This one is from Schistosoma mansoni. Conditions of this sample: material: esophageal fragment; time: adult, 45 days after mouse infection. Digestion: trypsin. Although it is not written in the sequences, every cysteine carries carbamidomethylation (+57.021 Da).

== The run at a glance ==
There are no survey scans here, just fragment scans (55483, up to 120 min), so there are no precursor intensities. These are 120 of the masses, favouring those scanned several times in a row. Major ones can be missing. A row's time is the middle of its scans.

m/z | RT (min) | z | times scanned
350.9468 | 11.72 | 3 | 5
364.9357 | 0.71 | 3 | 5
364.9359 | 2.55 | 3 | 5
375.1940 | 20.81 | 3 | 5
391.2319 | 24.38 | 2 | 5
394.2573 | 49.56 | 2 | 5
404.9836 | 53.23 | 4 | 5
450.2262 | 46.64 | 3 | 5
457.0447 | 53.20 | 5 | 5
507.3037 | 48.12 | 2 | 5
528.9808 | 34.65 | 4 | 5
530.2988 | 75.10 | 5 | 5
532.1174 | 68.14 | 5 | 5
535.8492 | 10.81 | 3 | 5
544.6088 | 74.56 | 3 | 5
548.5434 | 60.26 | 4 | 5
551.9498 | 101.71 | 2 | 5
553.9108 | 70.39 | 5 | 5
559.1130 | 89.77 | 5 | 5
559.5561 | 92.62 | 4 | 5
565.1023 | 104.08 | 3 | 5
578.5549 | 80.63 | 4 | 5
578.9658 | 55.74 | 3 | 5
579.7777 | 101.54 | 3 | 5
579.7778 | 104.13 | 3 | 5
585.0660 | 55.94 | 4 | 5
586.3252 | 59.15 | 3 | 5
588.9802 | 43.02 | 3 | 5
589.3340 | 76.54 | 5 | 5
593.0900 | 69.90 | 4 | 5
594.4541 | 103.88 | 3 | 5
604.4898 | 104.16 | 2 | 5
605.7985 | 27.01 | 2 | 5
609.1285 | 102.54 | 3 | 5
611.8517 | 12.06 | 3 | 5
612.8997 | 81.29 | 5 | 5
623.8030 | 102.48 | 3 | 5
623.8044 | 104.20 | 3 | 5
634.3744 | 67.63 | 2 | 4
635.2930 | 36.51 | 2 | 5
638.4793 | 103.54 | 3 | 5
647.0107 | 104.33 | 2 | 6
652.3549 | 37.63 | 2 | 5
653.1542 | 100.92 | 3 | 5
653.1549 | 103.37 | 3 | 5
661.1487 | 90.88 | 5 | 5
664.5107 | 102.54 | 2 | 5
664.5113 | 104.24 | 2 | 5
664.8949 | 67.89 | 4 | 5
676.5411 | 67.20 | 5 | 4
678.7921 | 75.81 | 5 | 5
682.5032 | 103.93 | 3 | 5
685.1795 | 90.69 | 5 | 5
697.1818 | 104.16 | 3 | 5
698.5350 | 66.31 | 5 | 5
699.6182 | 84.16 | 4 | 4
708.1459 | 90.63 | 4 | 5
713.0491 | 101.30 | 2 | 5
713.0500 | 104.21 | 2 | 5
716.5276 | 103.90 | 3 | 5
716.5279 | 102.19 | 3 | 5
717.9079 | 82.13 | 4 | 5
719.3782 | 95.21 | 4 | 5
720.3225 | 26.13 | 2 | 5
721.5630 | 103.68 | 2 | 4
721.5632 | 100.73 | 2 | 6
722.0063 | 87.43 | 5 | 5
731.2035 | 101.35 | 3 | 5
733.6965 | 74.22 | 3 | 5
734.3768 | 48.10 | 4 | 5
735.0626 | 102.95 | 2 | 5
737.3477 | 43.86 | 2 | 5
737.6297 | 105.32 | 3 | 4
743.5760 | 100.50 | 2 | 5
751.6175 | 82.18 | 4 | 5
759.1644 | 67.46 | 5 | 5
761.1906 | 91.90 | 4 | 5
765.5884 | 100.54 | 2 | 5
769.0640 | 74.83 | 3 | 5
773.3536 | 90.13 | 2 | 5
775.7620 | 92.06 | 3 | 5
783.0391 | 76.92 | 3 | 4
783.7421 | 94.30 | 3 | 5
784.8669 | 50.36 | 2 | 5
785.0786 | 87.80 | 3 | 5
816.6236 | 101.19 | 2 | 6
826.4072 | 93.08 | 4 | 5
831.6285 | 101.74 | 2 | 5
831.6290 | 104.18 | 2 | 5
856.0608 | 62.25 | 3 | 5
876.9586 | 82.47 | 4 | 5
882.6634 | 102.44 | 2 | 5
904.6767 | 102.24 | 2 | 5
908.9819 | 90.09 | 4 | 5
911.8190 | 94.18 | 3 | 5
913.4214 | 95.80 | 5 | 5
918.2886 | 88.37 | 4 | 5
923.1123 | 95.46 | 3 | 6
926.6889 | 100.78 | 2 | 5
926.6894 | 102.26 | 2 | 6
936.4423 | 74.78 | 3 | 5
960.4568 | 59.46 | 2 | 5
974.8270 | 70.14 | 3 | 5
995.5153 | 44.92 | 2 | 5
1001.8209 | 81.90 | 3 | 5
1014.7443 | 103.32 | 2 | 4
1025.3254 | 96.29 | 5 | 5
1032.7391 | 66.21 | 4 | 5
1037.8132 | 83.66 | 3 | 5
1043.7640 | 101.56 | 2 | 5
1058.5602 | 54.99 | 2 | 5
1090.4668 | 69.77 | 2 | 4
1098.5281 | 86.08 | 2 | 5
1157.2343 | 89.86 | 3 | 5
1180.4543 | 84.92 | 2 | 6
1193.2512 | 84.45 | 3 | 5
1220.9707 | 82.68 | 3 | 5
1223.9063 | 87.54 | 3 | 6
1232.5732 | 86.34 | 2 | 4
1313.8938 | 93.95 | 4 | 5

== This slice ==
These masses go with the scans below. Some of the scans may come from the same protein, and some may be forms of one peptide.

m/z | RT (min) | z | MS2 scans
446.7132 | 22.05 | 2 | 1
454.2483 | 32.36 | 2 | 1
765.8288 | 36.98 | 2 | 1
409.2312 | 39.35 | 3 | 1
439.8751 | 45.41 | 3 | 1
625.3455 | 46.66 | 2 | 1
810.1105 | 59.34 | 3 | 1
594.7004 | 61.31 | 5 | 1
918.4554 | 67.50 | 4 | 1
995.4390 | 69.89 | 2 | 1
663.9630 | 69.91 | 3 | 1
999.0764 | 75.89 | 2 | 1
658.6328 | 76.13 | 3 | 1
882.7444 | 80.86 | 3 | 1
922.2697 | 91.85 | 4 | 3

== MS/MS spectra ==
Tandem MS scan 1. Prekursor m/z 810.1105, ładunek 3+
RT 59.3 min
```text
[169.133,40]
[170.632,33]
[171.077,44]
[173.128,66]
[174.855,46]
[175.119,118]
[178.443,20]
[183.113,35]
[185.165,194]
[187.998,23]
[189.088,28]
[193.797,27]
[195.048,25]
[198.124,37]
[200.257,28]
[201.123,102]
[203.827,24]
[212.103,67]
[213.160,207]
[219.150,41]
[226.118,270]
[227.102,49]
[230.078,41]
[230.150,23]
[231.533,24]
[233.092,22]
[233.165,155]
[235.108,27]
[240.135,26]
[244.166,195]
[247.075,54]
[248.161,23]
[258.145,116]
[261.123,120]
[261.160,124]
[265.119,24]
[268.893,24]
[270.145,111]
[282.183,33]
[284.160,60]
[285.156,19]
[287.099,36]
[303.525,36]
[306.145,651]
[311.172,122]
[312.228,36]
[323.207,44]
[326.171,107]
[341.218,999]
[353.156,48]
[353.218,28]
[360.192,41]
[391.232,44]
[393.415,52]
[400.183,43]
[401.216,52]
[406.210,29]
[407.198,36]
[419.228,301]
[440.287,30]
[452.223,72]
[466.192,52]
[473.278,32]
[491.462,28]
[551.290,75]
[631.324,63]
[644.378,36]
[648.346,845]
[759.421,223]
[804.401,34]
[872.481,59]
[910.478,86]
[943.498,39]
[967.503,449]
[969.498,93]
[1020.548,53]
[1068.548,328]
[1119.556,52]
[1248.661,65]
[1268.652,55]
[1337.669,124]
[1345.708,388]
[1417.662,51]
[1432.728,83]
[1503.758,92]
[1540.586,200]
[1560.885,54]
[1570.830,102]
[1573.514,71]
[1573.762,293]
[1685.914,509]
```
Peptide call: SAFLVPQPEVIDVQHSQIVPPK
ID confidence: 90%
From: AIRS_C domain-containing protein (A0A5K4EIR5)
Matched peaks: 244.166 is y2, 341.218 is y3, 440.287 is y4, 1685.914 is y15, 306.145 is b3, 419.228 is b4, 969.498 is b9, 323.207 is y3-H2O, 401.216 is b4-H2O, 391.232 is a4, 326.171 is int. PEV, 353.156 is int. QHS
Looks chimeric with: MDNGLIGSHAYSLTGVYPVNYR (3+, m/z 809.73): 175.119 is y1, 247.075 is b2, 452.223 is y3, 551.290 is y4, 648.346 is y5, 910.478 is y7, 967.503 is y8, 1068.548 is y9

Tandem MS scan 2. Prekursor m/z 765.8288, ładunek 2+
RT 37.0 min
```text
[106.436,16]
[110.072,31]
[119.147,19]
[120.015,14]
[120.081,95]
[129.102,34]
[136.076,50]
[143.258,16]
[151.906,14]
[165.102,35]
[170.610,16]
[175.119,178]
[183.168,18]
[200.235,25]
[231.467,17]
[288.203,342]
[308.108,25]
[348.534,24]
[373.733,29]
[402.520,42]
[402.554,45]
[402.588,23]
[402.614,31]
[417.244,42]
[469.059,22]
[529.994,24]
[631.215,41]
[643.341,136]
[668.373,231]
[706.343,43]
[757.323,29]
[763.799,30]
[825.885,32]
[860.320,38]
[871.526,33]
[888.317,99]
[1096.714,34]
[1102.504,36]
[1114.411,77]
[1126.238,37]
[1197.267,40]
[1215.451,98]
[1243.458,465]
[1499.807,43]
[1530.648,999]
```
Peptide call: unassigned

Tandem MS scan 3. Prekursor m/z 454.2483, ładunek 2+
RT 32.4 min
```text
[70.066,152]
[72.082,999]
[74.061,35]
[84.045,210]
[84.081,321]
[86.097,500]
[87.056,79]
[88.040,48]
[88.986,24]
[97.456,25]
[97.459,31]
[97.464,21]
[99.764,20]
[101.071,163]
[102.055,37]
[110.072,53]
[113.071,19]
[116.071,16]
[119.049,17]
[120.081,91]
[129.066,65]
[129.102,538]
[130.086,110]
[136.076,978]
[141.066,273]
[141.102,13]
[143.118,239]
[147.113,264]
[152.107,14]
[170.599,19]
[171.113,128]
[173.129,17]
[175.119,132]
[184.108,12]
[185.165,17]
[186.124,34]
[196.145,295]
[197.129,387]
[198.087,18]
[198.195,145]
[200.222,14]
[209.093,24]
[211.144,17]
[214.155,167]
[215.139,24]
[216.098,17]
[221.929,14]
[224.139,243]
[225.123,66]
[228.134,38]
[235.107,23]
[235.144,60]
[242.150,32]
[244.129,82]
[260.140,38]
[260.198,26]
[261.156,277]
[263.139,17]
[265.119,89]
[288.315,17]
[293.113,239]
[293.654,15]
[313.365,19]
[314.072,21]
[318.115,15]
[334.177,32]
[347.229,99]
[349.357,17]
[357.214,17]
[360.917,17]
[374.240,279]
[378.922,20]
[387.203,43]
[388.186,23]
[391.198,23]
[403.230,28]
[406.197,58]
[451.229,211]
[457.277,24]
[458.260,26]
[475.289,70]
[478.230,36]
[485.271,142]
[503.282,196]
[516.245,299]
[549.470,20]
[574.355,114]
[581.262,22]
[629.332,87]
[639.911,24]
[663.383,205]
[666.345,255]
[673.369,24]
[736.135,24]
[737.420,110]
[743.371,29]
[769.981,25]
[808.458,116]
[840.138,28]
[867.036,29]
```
Peptide call: QLYELNK
ID confidence: 99%
From: E2 ubiquitin-conjugating enzyme (G4V624)
Matched peaks: 147.113 is y1, 261.156 is y2, 374.240 is y3, 503.282 is y4, 666.345 is y5, 242.150 is b2, 129.102 is y1-H2O, 130.086 is y1-NH3, 244.129 is y2-NH3, 357.214 is y3-NH3, 485.271 is y4-H2O, 224.139 is b2-H2O, 225.123 is b2-NH3, 387.203 is b3-H2O, 388.186 is b3-NH3, 516.245 is b4-H2O, 629.332 is b5-H2O, 743.371 is b6-H2O, 101.071 is a1, 214.155 is a2, 406.197 is int. LYE, 84.045 is immonium E-H2O, 84.081 is immonium K-NH3, 86.097 is immonium L/I, 87.056 is immonium N, 102.055 is immonium E, 136.076 is immonium Y

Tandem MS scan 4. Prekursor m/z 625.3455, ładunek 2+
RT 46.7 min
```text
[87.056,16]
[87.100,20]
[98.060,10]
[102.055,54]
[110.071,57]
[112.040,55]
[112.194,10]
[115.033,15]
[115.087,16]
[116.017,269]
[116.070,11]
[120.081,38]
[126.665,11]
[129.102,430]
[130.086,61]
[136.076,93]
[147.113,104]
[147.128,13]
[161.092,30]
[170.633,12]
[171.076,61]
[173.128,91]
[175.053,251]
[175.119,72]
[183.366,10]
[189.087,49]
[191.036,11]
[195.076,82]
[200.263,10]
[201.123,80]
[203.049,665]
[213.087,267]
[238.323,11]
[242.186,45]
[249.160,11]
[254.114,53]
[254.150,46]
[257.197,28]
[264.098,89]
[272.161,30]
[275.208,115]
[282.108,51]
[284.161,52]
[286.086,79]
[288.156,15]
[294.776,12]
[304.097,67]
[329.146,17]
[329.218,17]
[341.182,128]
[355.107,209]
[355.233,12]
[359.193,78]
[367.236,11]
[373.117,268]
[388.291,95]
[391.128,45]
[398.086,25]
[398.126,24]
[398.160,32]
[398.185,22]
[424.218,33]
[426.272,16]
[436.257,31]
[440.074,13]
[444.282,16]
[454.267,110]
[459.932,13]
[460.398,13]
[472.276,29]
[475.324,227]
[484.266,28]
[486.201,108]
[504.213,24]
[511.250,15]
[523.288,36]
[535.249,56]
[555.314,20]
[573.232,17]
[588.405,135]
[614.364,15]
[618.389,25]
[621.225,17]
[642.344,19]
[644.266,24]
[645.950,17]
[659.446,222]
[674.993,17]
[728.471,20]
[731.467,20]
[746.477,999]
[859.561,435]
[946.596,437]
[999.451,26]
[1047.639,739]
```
Peptide call: [Acetyl]-CTSLSALSLKK
ID confidence: 99%
From: E2 ubiquitin-conjugating enzyme (G4V624)
Matched peaks: 147.113 is y1, 275.208 is y2, 388.291 is y3, 475.324 is y4, 588.405 is y5, 659.446 is y6, 746.477 is y7, 859.561 is y8, 946.596 is y9, 1047.639 is y10, 203.049 is b1, 304.097 is b2, 391.128 is b3, 504.213 is b4, 129.102 is y1-H2O, 130.086 is y1-NH3, 257.197 is y2-H2O, 728.471 is y7-H2O, 286.086 is b2-H2O, 373.117 is b3-H2O, 486.201 is b4-H2O, 573.232 is b5-H2O, 644.266 is b6-H2O, 175.053 is a1, 161.092 is int. TS-CO, 171.076 is int. TS-H2O, 173.128 is int. SL-CO, 189.087 is int. TS, 201.123 is int. SL, 242.186 is int. LK, 254.150 is int. LSA-H2O, 272.161 is int. LSA, 288.156 is int. SLS, 329.218 is int. SLK, 359.193 is int. SLSA

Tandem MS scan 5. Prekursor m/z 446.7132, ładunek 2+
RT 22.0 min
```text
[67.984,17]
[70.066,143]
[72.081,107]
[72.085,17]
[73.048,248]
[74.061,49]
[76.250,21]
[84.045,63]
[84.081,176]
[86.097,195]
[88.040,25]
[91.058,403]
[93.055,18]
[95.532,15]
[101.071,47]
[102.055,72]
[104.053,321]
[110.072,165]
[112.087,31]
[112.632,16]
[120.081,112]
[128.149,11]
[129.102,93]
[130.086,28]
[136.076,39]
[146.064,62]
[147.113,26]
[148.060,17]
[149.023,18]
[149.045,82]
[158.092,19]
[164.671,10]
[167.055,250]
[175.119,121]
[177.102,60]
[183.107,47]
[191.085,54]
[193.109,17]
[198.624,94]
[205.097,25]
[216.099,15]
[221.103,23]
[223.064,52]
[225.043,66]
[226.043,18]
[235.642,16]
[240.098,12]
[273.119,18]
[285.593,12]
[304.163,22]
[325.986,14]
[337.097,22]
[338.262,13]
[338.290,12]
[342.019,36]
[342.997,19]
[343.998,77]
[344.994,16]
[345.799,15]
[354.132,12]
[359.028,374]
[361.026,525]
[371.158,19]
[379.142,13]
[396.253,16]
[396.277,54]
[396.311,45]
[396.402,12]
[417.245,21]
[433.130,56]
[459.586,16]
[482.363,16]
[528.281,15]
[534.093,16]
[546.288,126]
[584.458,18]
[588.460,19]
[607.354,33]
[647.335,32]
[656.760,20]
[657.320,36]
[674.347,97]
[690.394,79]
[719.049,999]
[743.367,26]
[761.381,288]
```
Peptide call: MSQERLE
ID confidence: 98%
From: E2 ubiquitin-conjugating enzyme (G4V624)
Matched peaks: 148.060 is y1, 417.245 is y3, 546.288 is y4, 674.347 is y5, 761.381 is y6, 528.281 is y4-H2O, 657.320 is y5-NH3, 743.367 is y6-H2O, 191.085 is a2, 84.045 is immonium E-H2O, 86.097 is immonium L/I, 101.071 is immonium Q, 102.055 is immonium E, 104.053 is immonium M, 112.087 is immonium R-NH3

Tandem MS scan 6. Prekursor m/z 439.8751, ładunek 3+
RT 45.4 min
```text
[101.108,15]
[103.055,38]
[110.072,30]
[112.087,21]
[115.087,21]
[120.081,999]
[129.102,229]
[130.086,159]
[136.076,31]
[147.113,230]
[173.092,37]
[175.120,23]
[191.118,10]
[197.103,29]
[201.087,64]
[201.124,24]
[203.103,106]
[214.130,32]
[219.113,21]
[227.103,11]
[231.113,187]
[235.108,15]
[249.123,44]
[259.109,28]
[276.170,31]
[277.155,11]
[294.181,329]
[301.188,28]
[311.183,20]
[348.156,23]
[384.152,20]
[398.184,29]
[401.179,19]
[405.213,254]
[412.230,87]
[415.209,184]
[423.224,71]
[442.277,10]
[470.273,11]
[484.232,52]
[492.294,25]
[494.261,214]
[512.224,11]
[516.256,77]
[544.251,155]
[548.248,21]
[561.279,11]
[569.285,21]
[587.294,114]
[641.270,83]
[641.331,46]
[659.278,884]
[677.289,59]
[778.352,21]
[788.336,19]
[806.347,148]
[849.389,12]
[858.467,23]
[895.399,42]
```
Peptide call: EFREDFAEFK
ID confidence: 99%
From: E2 ubiquitin-conjugating enzyme (G4V624)
Matched peaks: 147.113 is y1, 294.181 is y2, 423.224 is y3, 494.261 is y4, 641.331 is y5, 677.289 is b5, 895.399 is b7, 129.102 is y1-H2O, 130.086 is y1-NH3, 276.170 is y2-H2O, 277.155 is y2-NH3, 405.213 is y3-H2O, 259.109 is b2-H2O, 415.209 is b3-H2O, 544.251 is b4-H2O, 659.278 is b5-H2O, 806.347 is b6-H2O, 249.123 is a2, 173.092 is int. AE-CO, 191.118 is int. FA-CO, 201.087 is int. AE, 219.113 is int. FA, 348.156 is int. FAE, 401.179 is int. RED, 548.248 is int. FRED, 101.108 is immonium K, 112.087 is immonium R-NH3, 120.081 is immonium F

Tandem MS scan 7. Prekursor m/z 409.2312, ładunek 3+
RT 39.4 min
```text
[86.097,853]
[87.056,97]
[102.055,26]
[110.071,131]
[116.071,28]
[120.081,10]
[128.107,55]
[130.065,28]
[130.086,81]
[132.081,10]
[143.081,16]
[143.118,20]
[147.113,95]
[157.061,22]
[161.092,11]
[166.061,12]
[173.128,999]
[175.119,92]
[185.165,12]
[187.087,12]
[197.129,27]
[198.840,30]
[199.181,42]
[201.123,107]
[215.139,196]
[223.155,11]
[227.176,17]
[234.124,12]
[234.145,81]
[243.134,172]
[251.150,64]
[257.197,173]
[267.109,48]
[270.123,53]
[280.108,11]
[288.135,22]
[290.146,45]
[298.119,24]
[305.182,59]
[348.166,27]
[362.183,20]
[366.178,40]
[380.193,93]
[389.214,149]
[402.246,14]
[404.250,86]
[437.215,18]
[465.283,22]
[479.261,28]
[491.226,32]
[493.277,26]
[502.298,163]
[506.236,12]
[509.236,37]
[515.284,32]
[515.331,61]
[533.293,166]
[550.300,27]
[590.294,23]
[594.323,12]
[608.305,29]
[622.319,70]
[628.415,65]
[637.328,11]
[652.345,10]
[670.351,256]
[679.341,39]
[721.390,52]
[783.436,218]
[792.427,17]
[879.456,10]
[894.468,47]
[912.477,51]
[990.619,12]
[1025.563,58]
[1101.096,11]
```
Peptide call: SLLELHEVASK
ID confidence: 99%
From: Ferritin-2 heavy chain (SCM-2, P25320)
Matched peaks: 147.113 is y1, 234.145 is y2, 305.182 is y3, 404.250 is y4, 533.293 is y5, 670.351 is y6, 783.436 is y7, 912.477 is y8, 1025.563 is y9, 201.123 is b2, 130.086 is y1-NH3, 515.284 is y5-H2O, 652.345 is y6-H2O, 894.468 is y8-H2O, 173.128 is a2, 199.181 is int. LL-CO, 215.139 is int. LE-CO, 223.155 is int. LH-CO, 227.176 is int. LL, 243.134 is int. LE, 251.150 is int. LH, 267.109 is int. HE, 348.166 is int. HEV-H2O, 362.183 is int. ELH-H2O, 366.178 is int. HEV, 380.193 is int. ELH, 437.215 is int. HEVA, 479.261 is int. LHEV, 493.277 is int. LELH, 509.236 is int. ELHE, 86.097 is immonium L/I, 102.055 is immonium E, 110.071 is immonium H

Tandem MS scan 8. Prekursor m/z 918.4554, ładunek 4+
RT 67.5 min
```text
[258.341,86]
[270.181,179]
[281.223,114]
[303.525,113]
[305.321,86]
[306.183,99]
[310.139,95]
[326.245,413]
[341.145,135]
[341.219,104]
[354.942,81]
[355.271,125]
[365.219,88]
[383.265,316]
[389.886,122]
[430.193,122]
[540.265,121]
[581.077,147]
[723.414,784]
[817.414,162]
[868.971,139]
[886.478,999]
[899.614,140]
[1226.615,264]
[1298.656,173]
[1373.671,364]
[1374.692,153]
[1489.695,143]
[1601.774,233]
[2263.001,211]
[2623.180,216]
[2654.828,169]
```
Peptide call: VLIIGPPDTLYEGGCFHAELDFPQDYPERPPK
ID confidence: 60%
From: E2 ubiquitin-conjugating enzyme (G4V624), if the peptide is right
Matched peaks: 341.219 is y3, 723.414 is y6, 886.478 is y7, 1226.615 is y10, 1373.671 is y11, 1601.774 is y13, 326.245 is b3, 310.139 is int. PPD, 341.145 is int. PQD, 365.219 is int. IGPP

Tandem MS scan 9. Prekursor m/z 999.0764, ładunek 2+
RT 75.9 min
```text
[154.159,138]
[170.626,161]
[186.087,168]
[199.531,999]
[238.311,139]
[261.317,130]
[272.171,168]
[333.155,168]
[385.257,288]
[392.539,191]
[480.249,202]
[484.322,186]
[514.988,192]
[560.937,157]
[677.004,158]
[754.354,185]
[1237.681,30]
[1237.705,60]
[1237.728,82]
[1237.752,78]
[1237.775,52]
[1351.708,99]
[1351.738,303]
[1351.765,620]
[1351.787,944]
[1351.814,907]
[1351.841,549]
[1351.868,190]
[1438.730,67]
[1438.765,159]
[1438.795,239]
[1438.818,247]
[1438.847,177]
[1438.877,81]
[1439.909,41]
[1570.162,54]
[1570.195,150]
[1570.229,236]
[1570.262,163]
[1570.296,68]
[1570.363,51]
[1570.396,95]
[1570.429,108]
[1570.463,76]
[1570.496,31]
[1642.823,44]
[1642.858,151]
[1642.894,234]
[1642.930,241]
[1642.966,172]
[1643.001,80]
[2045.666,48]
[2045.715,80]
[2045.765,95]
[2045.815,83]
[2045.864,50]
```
Peptide call: LLQGFSPETSGGLLIVLPR
ID confidence: 90%
From: AIRS_C domain-containing protein (A0A5K4EIR5)
Matched peaks: 272.171 is y2, 385.257 is y3, 484.322 is y4, 1351.787 is y13, 1438.818 is y14, 1642.930 is y16, 1237.705 is y12-NH3

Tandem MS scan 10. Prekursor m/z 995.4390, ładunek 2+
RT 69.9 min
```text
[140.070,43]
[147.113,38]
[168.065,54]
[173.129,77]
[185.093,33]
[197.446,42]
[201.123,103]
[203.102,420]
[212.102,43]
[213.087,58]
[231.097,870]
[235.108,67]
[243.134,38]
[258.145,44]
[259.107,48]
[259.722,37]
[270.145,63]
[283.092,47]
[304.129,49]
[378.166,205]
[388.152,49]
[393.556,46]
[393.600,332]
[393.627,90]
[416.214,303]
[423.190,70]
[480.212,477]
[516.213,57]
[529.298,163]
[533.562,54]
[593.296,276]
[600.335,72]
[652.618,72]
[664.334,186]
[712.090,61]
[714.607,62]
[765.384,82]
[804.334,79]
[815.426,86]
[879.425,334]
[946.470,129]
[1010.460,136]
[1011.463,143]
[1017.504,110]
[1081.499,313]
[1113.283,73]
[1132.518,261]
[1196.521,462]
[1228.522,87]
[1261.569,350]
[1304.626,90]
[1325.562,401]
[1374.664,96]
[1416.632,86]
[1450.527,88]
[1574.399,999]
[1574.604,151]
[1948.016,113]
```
Peptide call: TEFSSLEDAMNTALGM[Oxidation]EK
ID confidence: 99%
From: Ferritin-2 heavy chain (SCM-2, P25320)
Matched peaks: 147.113 is y1, 423.190 is y3, 480.212 is y4, 593.296 is y5, 664.334 is y6, 765.384 is y7, 879.425 is y8, 1010.460 is y9, 1081.499 is y10, 1196.521 is y11, 1325.562 is y12, 231.097 is b2, 378.166 is b3, 258.145 is y2-H2O, 416.214 is y4-CH4SO, 529.298 is y5-CH4SO, 600.335 is y6-CH4SO, 815.426 is y8-CH4SO, 946.470 is y9-CH4SO, 1017.504 is y10-CH4SO, 1261.569 is y12-CH4SO, 1374.664 is y13-CH4SO, 213.087 is b2-H2O, 203.102 is a2, 173.129 is int. SL-CO, 201.123 is int. SL, 235.108 is int. FS, 243.134 is int. LE, 1011.463 is y9 iso1

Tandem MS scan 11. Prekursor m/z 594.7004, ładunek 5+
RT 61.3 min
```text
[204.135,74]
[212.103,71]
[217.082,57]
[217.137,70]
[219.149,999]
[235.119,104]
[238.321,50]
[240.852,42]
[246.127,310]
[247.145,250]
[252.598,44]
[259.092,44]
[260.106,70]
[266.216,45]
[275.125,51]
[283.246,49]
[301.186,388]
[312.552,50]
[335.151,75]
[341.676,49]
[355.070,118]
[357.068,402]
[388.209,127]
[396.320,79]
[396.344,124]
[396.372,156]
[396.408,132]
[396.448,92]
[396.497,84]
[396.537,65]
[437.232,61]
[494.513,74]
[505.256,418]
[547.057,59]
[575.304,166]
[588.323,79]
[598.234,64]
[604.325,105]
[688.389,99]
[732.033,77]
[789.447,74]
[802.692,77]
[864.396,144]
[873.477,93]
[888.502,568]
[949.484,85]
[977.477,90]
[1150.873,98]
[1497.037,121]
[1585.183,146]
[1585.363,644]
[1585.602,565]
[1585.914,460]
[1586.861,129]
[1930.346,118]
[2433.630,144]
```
Peptide call: FVTDIWHPNIAQDGDVCISILHHPGK
ID confidence: 60%
From: E2 ubiquitin-conjugating enzyme (G4V624), if the peptide is right
Matched peaks: 204.135 is y2, 301.186 is y3, 575.304 is y5, 688.389 is y6, 888.502 is y8, 247.145 is b2, 219.149 is a2, 388.209 is int. LHH, 437.232 is int. IWH

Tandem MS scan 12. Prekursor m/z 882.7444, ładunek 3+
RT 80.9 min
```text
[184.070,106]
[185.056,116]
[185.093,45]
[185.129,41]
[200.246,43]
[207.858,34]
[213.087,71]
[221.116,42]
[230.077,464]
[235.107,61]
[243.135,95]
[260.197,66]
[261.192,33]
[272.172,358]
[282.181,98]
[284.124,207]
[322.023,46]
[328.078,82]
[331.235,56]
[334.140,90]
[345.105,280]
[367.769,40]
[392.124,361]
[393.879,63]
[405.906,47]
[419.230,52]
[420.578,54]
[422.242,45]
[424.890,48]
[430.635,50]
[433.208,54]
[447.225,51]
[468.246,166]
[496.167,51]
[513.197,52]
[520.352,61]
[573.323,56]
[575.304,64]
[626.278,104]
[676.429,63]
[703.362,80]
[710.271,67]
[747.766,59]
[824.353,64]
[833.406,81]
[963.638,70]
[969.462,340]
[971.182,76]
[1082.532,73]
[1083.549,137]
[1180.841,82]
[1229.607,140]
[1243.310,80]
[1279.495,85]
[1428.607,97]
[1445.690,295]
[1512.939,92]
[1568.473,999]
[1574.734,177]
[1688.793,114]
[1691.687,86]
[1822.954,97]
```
Peptide call: NN[Deamidated]DPALADFIESEFLHEQEDAIK
ID confidence: 70%
Also possible: N[Deamidated]NDPALADFIESEFLHEQEDAIK, probability 30%
From: Ferritin-2 heavy chain (SCM-2, P25320)
Matched peaks (top candidate): 260.197 is y2, 331.235 is y3, 575.304 is y5, 703.362 is y6, 969.462 is y8, 1229.607 is y10, 1445.690 is y12, 1574.734 is y13, 230.077 is b2, 345.105 is b3, 513.197 is b5, 626.278 is b6, 328.078 is b3-NH3, 496.167 is b5-NH3, 282.181 is int. PAL, 284.124 is int. DPA, 334.140 is int. ADF, 447.225 is int. LADF, 468.246 is int. PALAD

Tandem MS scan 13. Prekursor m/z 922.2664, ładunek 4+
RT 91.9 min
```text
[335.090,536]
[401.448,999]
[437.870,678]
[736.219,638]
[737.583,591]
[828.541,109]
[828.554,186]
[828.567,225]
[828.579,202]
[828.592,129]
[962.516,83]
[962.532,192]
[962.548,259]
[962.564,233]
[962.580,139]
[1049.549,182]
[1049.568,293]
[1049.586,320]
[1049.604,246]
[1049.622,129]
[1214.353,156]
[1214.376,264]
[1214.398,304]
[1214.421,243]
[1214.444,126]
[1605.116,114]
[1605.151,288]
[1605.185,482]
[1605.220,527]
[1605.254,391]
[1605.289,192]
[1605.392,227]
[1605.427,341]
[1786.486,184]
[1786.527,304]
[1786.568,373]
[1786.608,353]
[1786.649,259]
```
Peptide call: unidentified

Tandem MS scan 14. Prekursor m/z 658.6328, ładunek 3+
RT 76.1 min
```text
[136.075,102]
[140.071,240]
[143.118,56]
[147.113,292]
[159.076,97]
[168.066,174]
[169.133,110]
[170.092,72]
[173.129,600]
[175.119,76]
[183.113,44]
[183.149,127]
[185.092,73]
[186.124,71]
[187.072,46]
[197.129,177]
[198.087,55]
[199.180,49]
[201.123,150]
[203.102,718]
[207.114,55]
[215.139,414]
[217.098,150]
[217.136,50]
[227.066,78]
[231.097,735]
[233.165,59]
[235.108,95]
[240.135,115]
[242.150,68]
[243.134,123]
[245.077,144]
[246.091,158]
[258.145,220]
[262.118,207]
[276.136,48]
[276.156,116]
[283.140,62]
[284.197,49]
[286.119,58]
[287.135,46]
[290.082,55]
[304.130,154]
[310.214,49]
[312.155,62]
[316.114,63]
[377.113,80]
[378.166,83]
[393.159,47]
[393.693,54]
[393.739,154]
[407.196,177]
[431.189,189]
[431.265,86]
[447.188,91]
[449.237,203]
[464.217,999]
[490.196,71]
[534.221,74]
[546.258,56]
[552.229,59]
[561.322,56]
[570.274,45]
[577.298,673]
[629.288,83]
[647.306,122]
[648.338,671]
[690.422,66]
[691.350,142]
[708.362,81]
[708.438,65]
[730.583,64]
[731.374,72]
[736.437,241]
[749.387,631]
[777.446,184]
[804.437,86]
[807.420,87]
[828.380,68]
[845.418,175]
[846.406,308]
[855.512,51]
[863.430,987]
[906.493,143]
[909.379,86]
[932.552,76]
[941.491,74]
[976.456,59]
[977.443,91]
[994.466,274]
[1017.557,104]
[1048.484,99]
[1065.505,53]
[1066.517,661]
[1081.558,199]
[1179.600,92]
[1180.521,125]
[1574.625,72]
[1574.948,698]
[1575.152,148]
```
Relative to scan 10, this peptide measures about 15.99 Da lighter. Recurring here: that scan's b2, b3 and y1. Shifted by that mass: scan 10's y3 to 407.196, y4 to 464.217, y5 to 577.298, y6 to 648.338, y7 to 749.387.
Peptide call: TEFSSLEDAMNTALGMEK
ID confidence: 99%
From: Ferritin-2 heavy chain (SCM-2, P25320)
Matched peaks: 147.113 is y1, 276.156 is y2, 407.196 is y3, 464.217 is y4, 577.298 is y5, 648.338 is y6, 749.387 is y7, 863.430 is y8, 994.466 is y9, 1065.505 is y10, 1180.521 is y11, 231.097 is b2, 378.166 is b3, 552.229 is b5, 909.379 is b8, 258.145 is y2-H2O, 731.374 is y7-H2O, 845.418 is y8-H2O, 846.406 is y8-NH3, 976.456 is y9-H2O, 977.443 is y9-NH3, 1048.484 is y10-NH3, 447.188 is b4-H2O, 534.221 is b5-H2O, 647.306 is b6-H2O, 203.102 is a2, 159.076 is int. DA-CO, 173.129 is int. SL-CO, 183.113 is int. SL-H2O, 187.072 is int. DA, 201.123 is int. SL, 207.114 is int. FS-CO, 217.098 is int. FS-H2O, 227.066 is int. ED-H2O, 235.108 is int. FS, 242.150 is int. ALG, 245.077 is int. ED, 246.091 is int. MN, 287.135 is int. NTA, 316.114 is int. EDA
Looks chimeric with: EILNGKVPVLFNMICESLKGSTGK (4+, m/z 659.35): 243.134 is b2, 449.237 is y5, 777.446 is y8, 906.493 is y9, 1066.517 is y10, 1179.600 is y11

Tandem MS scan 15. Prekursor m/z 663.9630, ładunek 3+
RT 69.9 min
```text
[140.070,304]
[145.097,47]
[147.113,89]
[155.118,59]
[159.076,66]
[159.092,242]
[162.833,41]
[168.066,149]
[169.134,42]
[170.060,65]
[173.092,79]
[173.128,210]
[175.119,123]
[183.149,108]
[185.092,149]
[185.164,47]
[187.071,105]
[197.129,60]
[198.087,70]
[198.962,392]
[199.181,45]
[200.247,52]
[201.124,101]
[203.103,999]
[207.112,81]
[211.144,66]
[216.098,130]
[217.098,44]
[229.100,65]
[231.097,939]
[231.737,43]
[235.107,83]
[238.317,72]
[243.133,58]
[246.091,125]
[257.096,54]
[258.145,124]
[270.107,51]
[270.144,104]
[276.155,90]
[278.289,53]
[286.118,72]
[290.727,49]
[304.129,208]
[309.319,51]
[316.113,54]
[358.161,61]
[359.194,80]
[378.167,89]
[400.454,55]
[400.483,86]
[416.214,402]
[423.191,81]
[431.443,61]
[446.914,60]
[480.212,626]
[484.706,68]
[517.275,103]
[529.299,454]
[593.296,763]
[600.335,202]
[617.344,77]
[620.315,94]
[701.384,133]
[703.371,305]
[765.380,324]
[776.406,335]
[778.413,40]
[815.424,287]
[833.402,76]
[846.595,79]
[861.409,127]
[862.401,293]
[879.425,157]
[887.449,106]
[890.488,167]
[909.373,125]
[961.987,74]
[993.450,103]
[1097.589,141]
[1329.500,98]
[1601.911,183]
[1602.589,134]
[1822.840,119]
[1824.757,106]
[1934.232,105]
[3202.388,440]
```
Same neutral mass as scan 10, in a different charge state and at about the same time. The peaks in common include that scan's b2, b3, y1, y3, y4, y5, y7 and y8.
Peptide call: TEFSSLEDAMNTALGM[Oxidation]EK
ID confidence: 99%
From: Ferritin-2 heavy chain (SCM-2, P25320)
Matched peaks: 147.113 is y1, 276.155 is y2, 423.191 is y3, 480.212 is y4, 593.296 is y5, 765.380 is y7, 879.425 is y8, 231.097 is b2, 378.167 is b3, 258.145 is y2-H2O, 359.194 is y3-CH4SO, 416.214 is y4-CH4SO, 529.299 is y5-CH4SO, 600.335 is y6-CH4SO, 701.384 is y7-CH4SO, 815.424 is y8-CH4SO, 861.409 is y8-H2O, 862.401 is y8-NH3, 203.103 is a2, 316.113 is int. EDA, 358.161 is int. LED

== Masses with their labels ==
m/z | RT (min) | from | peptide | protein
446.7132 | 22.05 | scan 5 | MSQERLE | E2 ubiquitin-conjugating enzyme (G4V624)
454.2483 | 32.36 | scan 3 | QLYELNK | E2 ubiquitin-conjugating enzyme (G4V624)
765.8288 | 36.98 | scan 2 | no label | -
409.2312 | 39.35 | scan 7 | SLLELHEVASK | SCM-2
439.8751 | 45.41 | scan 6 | EFREDFAEFK | E2 ubiquitin-conjugating enzyme (G4V624)
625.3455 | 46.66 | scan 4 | [Acetyl]-CTSLSALSLKK | E2 ubiquitin-conjugating enzyme (G4V624)
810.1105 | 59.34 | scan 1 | SAFLVPQPEVIDVQHSQIVPPK | AIRS_C domain-containing protein (A0A5K4EIR5)
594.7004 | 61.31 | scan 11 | FVTDIWHPNIAQDGDVCISILHHPGK (uncertain) | E2 ubiquitin-conjugating enzyme (G4V624), if the peptide is right
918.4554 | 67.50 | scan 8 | VLIIGPPDTLYEGGCFHAELDFPQDYPERPPK (uncertain) | E2 ubiquitin-conjugating enzyme (G4V624), if the peptide is right
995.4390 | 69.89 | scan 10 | TEFSSLEDAMNTALGM[Oxidation]EK | SCM-2
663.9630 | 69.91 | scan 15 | TEFSSLEDAMNTALGM[Oxidation]EK | SCM-2
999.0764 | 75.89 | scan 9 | LLQGFSPETSGGLLIVLPR | AIRS_C domain-containing protein (A0A5K4EIR5)
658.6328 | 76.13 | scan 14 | TEFSSLEDAMNTALGMEK | SCM-2
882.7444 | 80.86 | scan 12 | NN[Deamidated]DPALADFIESEFLHEQEDAIK (site uncertain) | SCM-2
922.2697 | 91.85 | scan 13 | no label | -

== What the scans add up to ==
- Scans 1 and 9: 2 peptides of AIRS_C domain-containing protein (A0A5K4EIR5). These scans cover residues 217-235 and 266-287 of its 293 residues.
- Scans 3, 4, 5 and 6: 4 peptides of E2 ubiquitin-conjugating enzyme (G4V624). These scans cover residues 2-19, 144-153 and 162-168 of its 168 residues. Scans 8 and 11 may belong here too.
- Scans 7, 10, 12, 14 and 15: 3 peptides of Ferritin-2 heavy chain (SCM-2, P25320). These scans cover residues 89-106 and 111-144 of its 172 residues.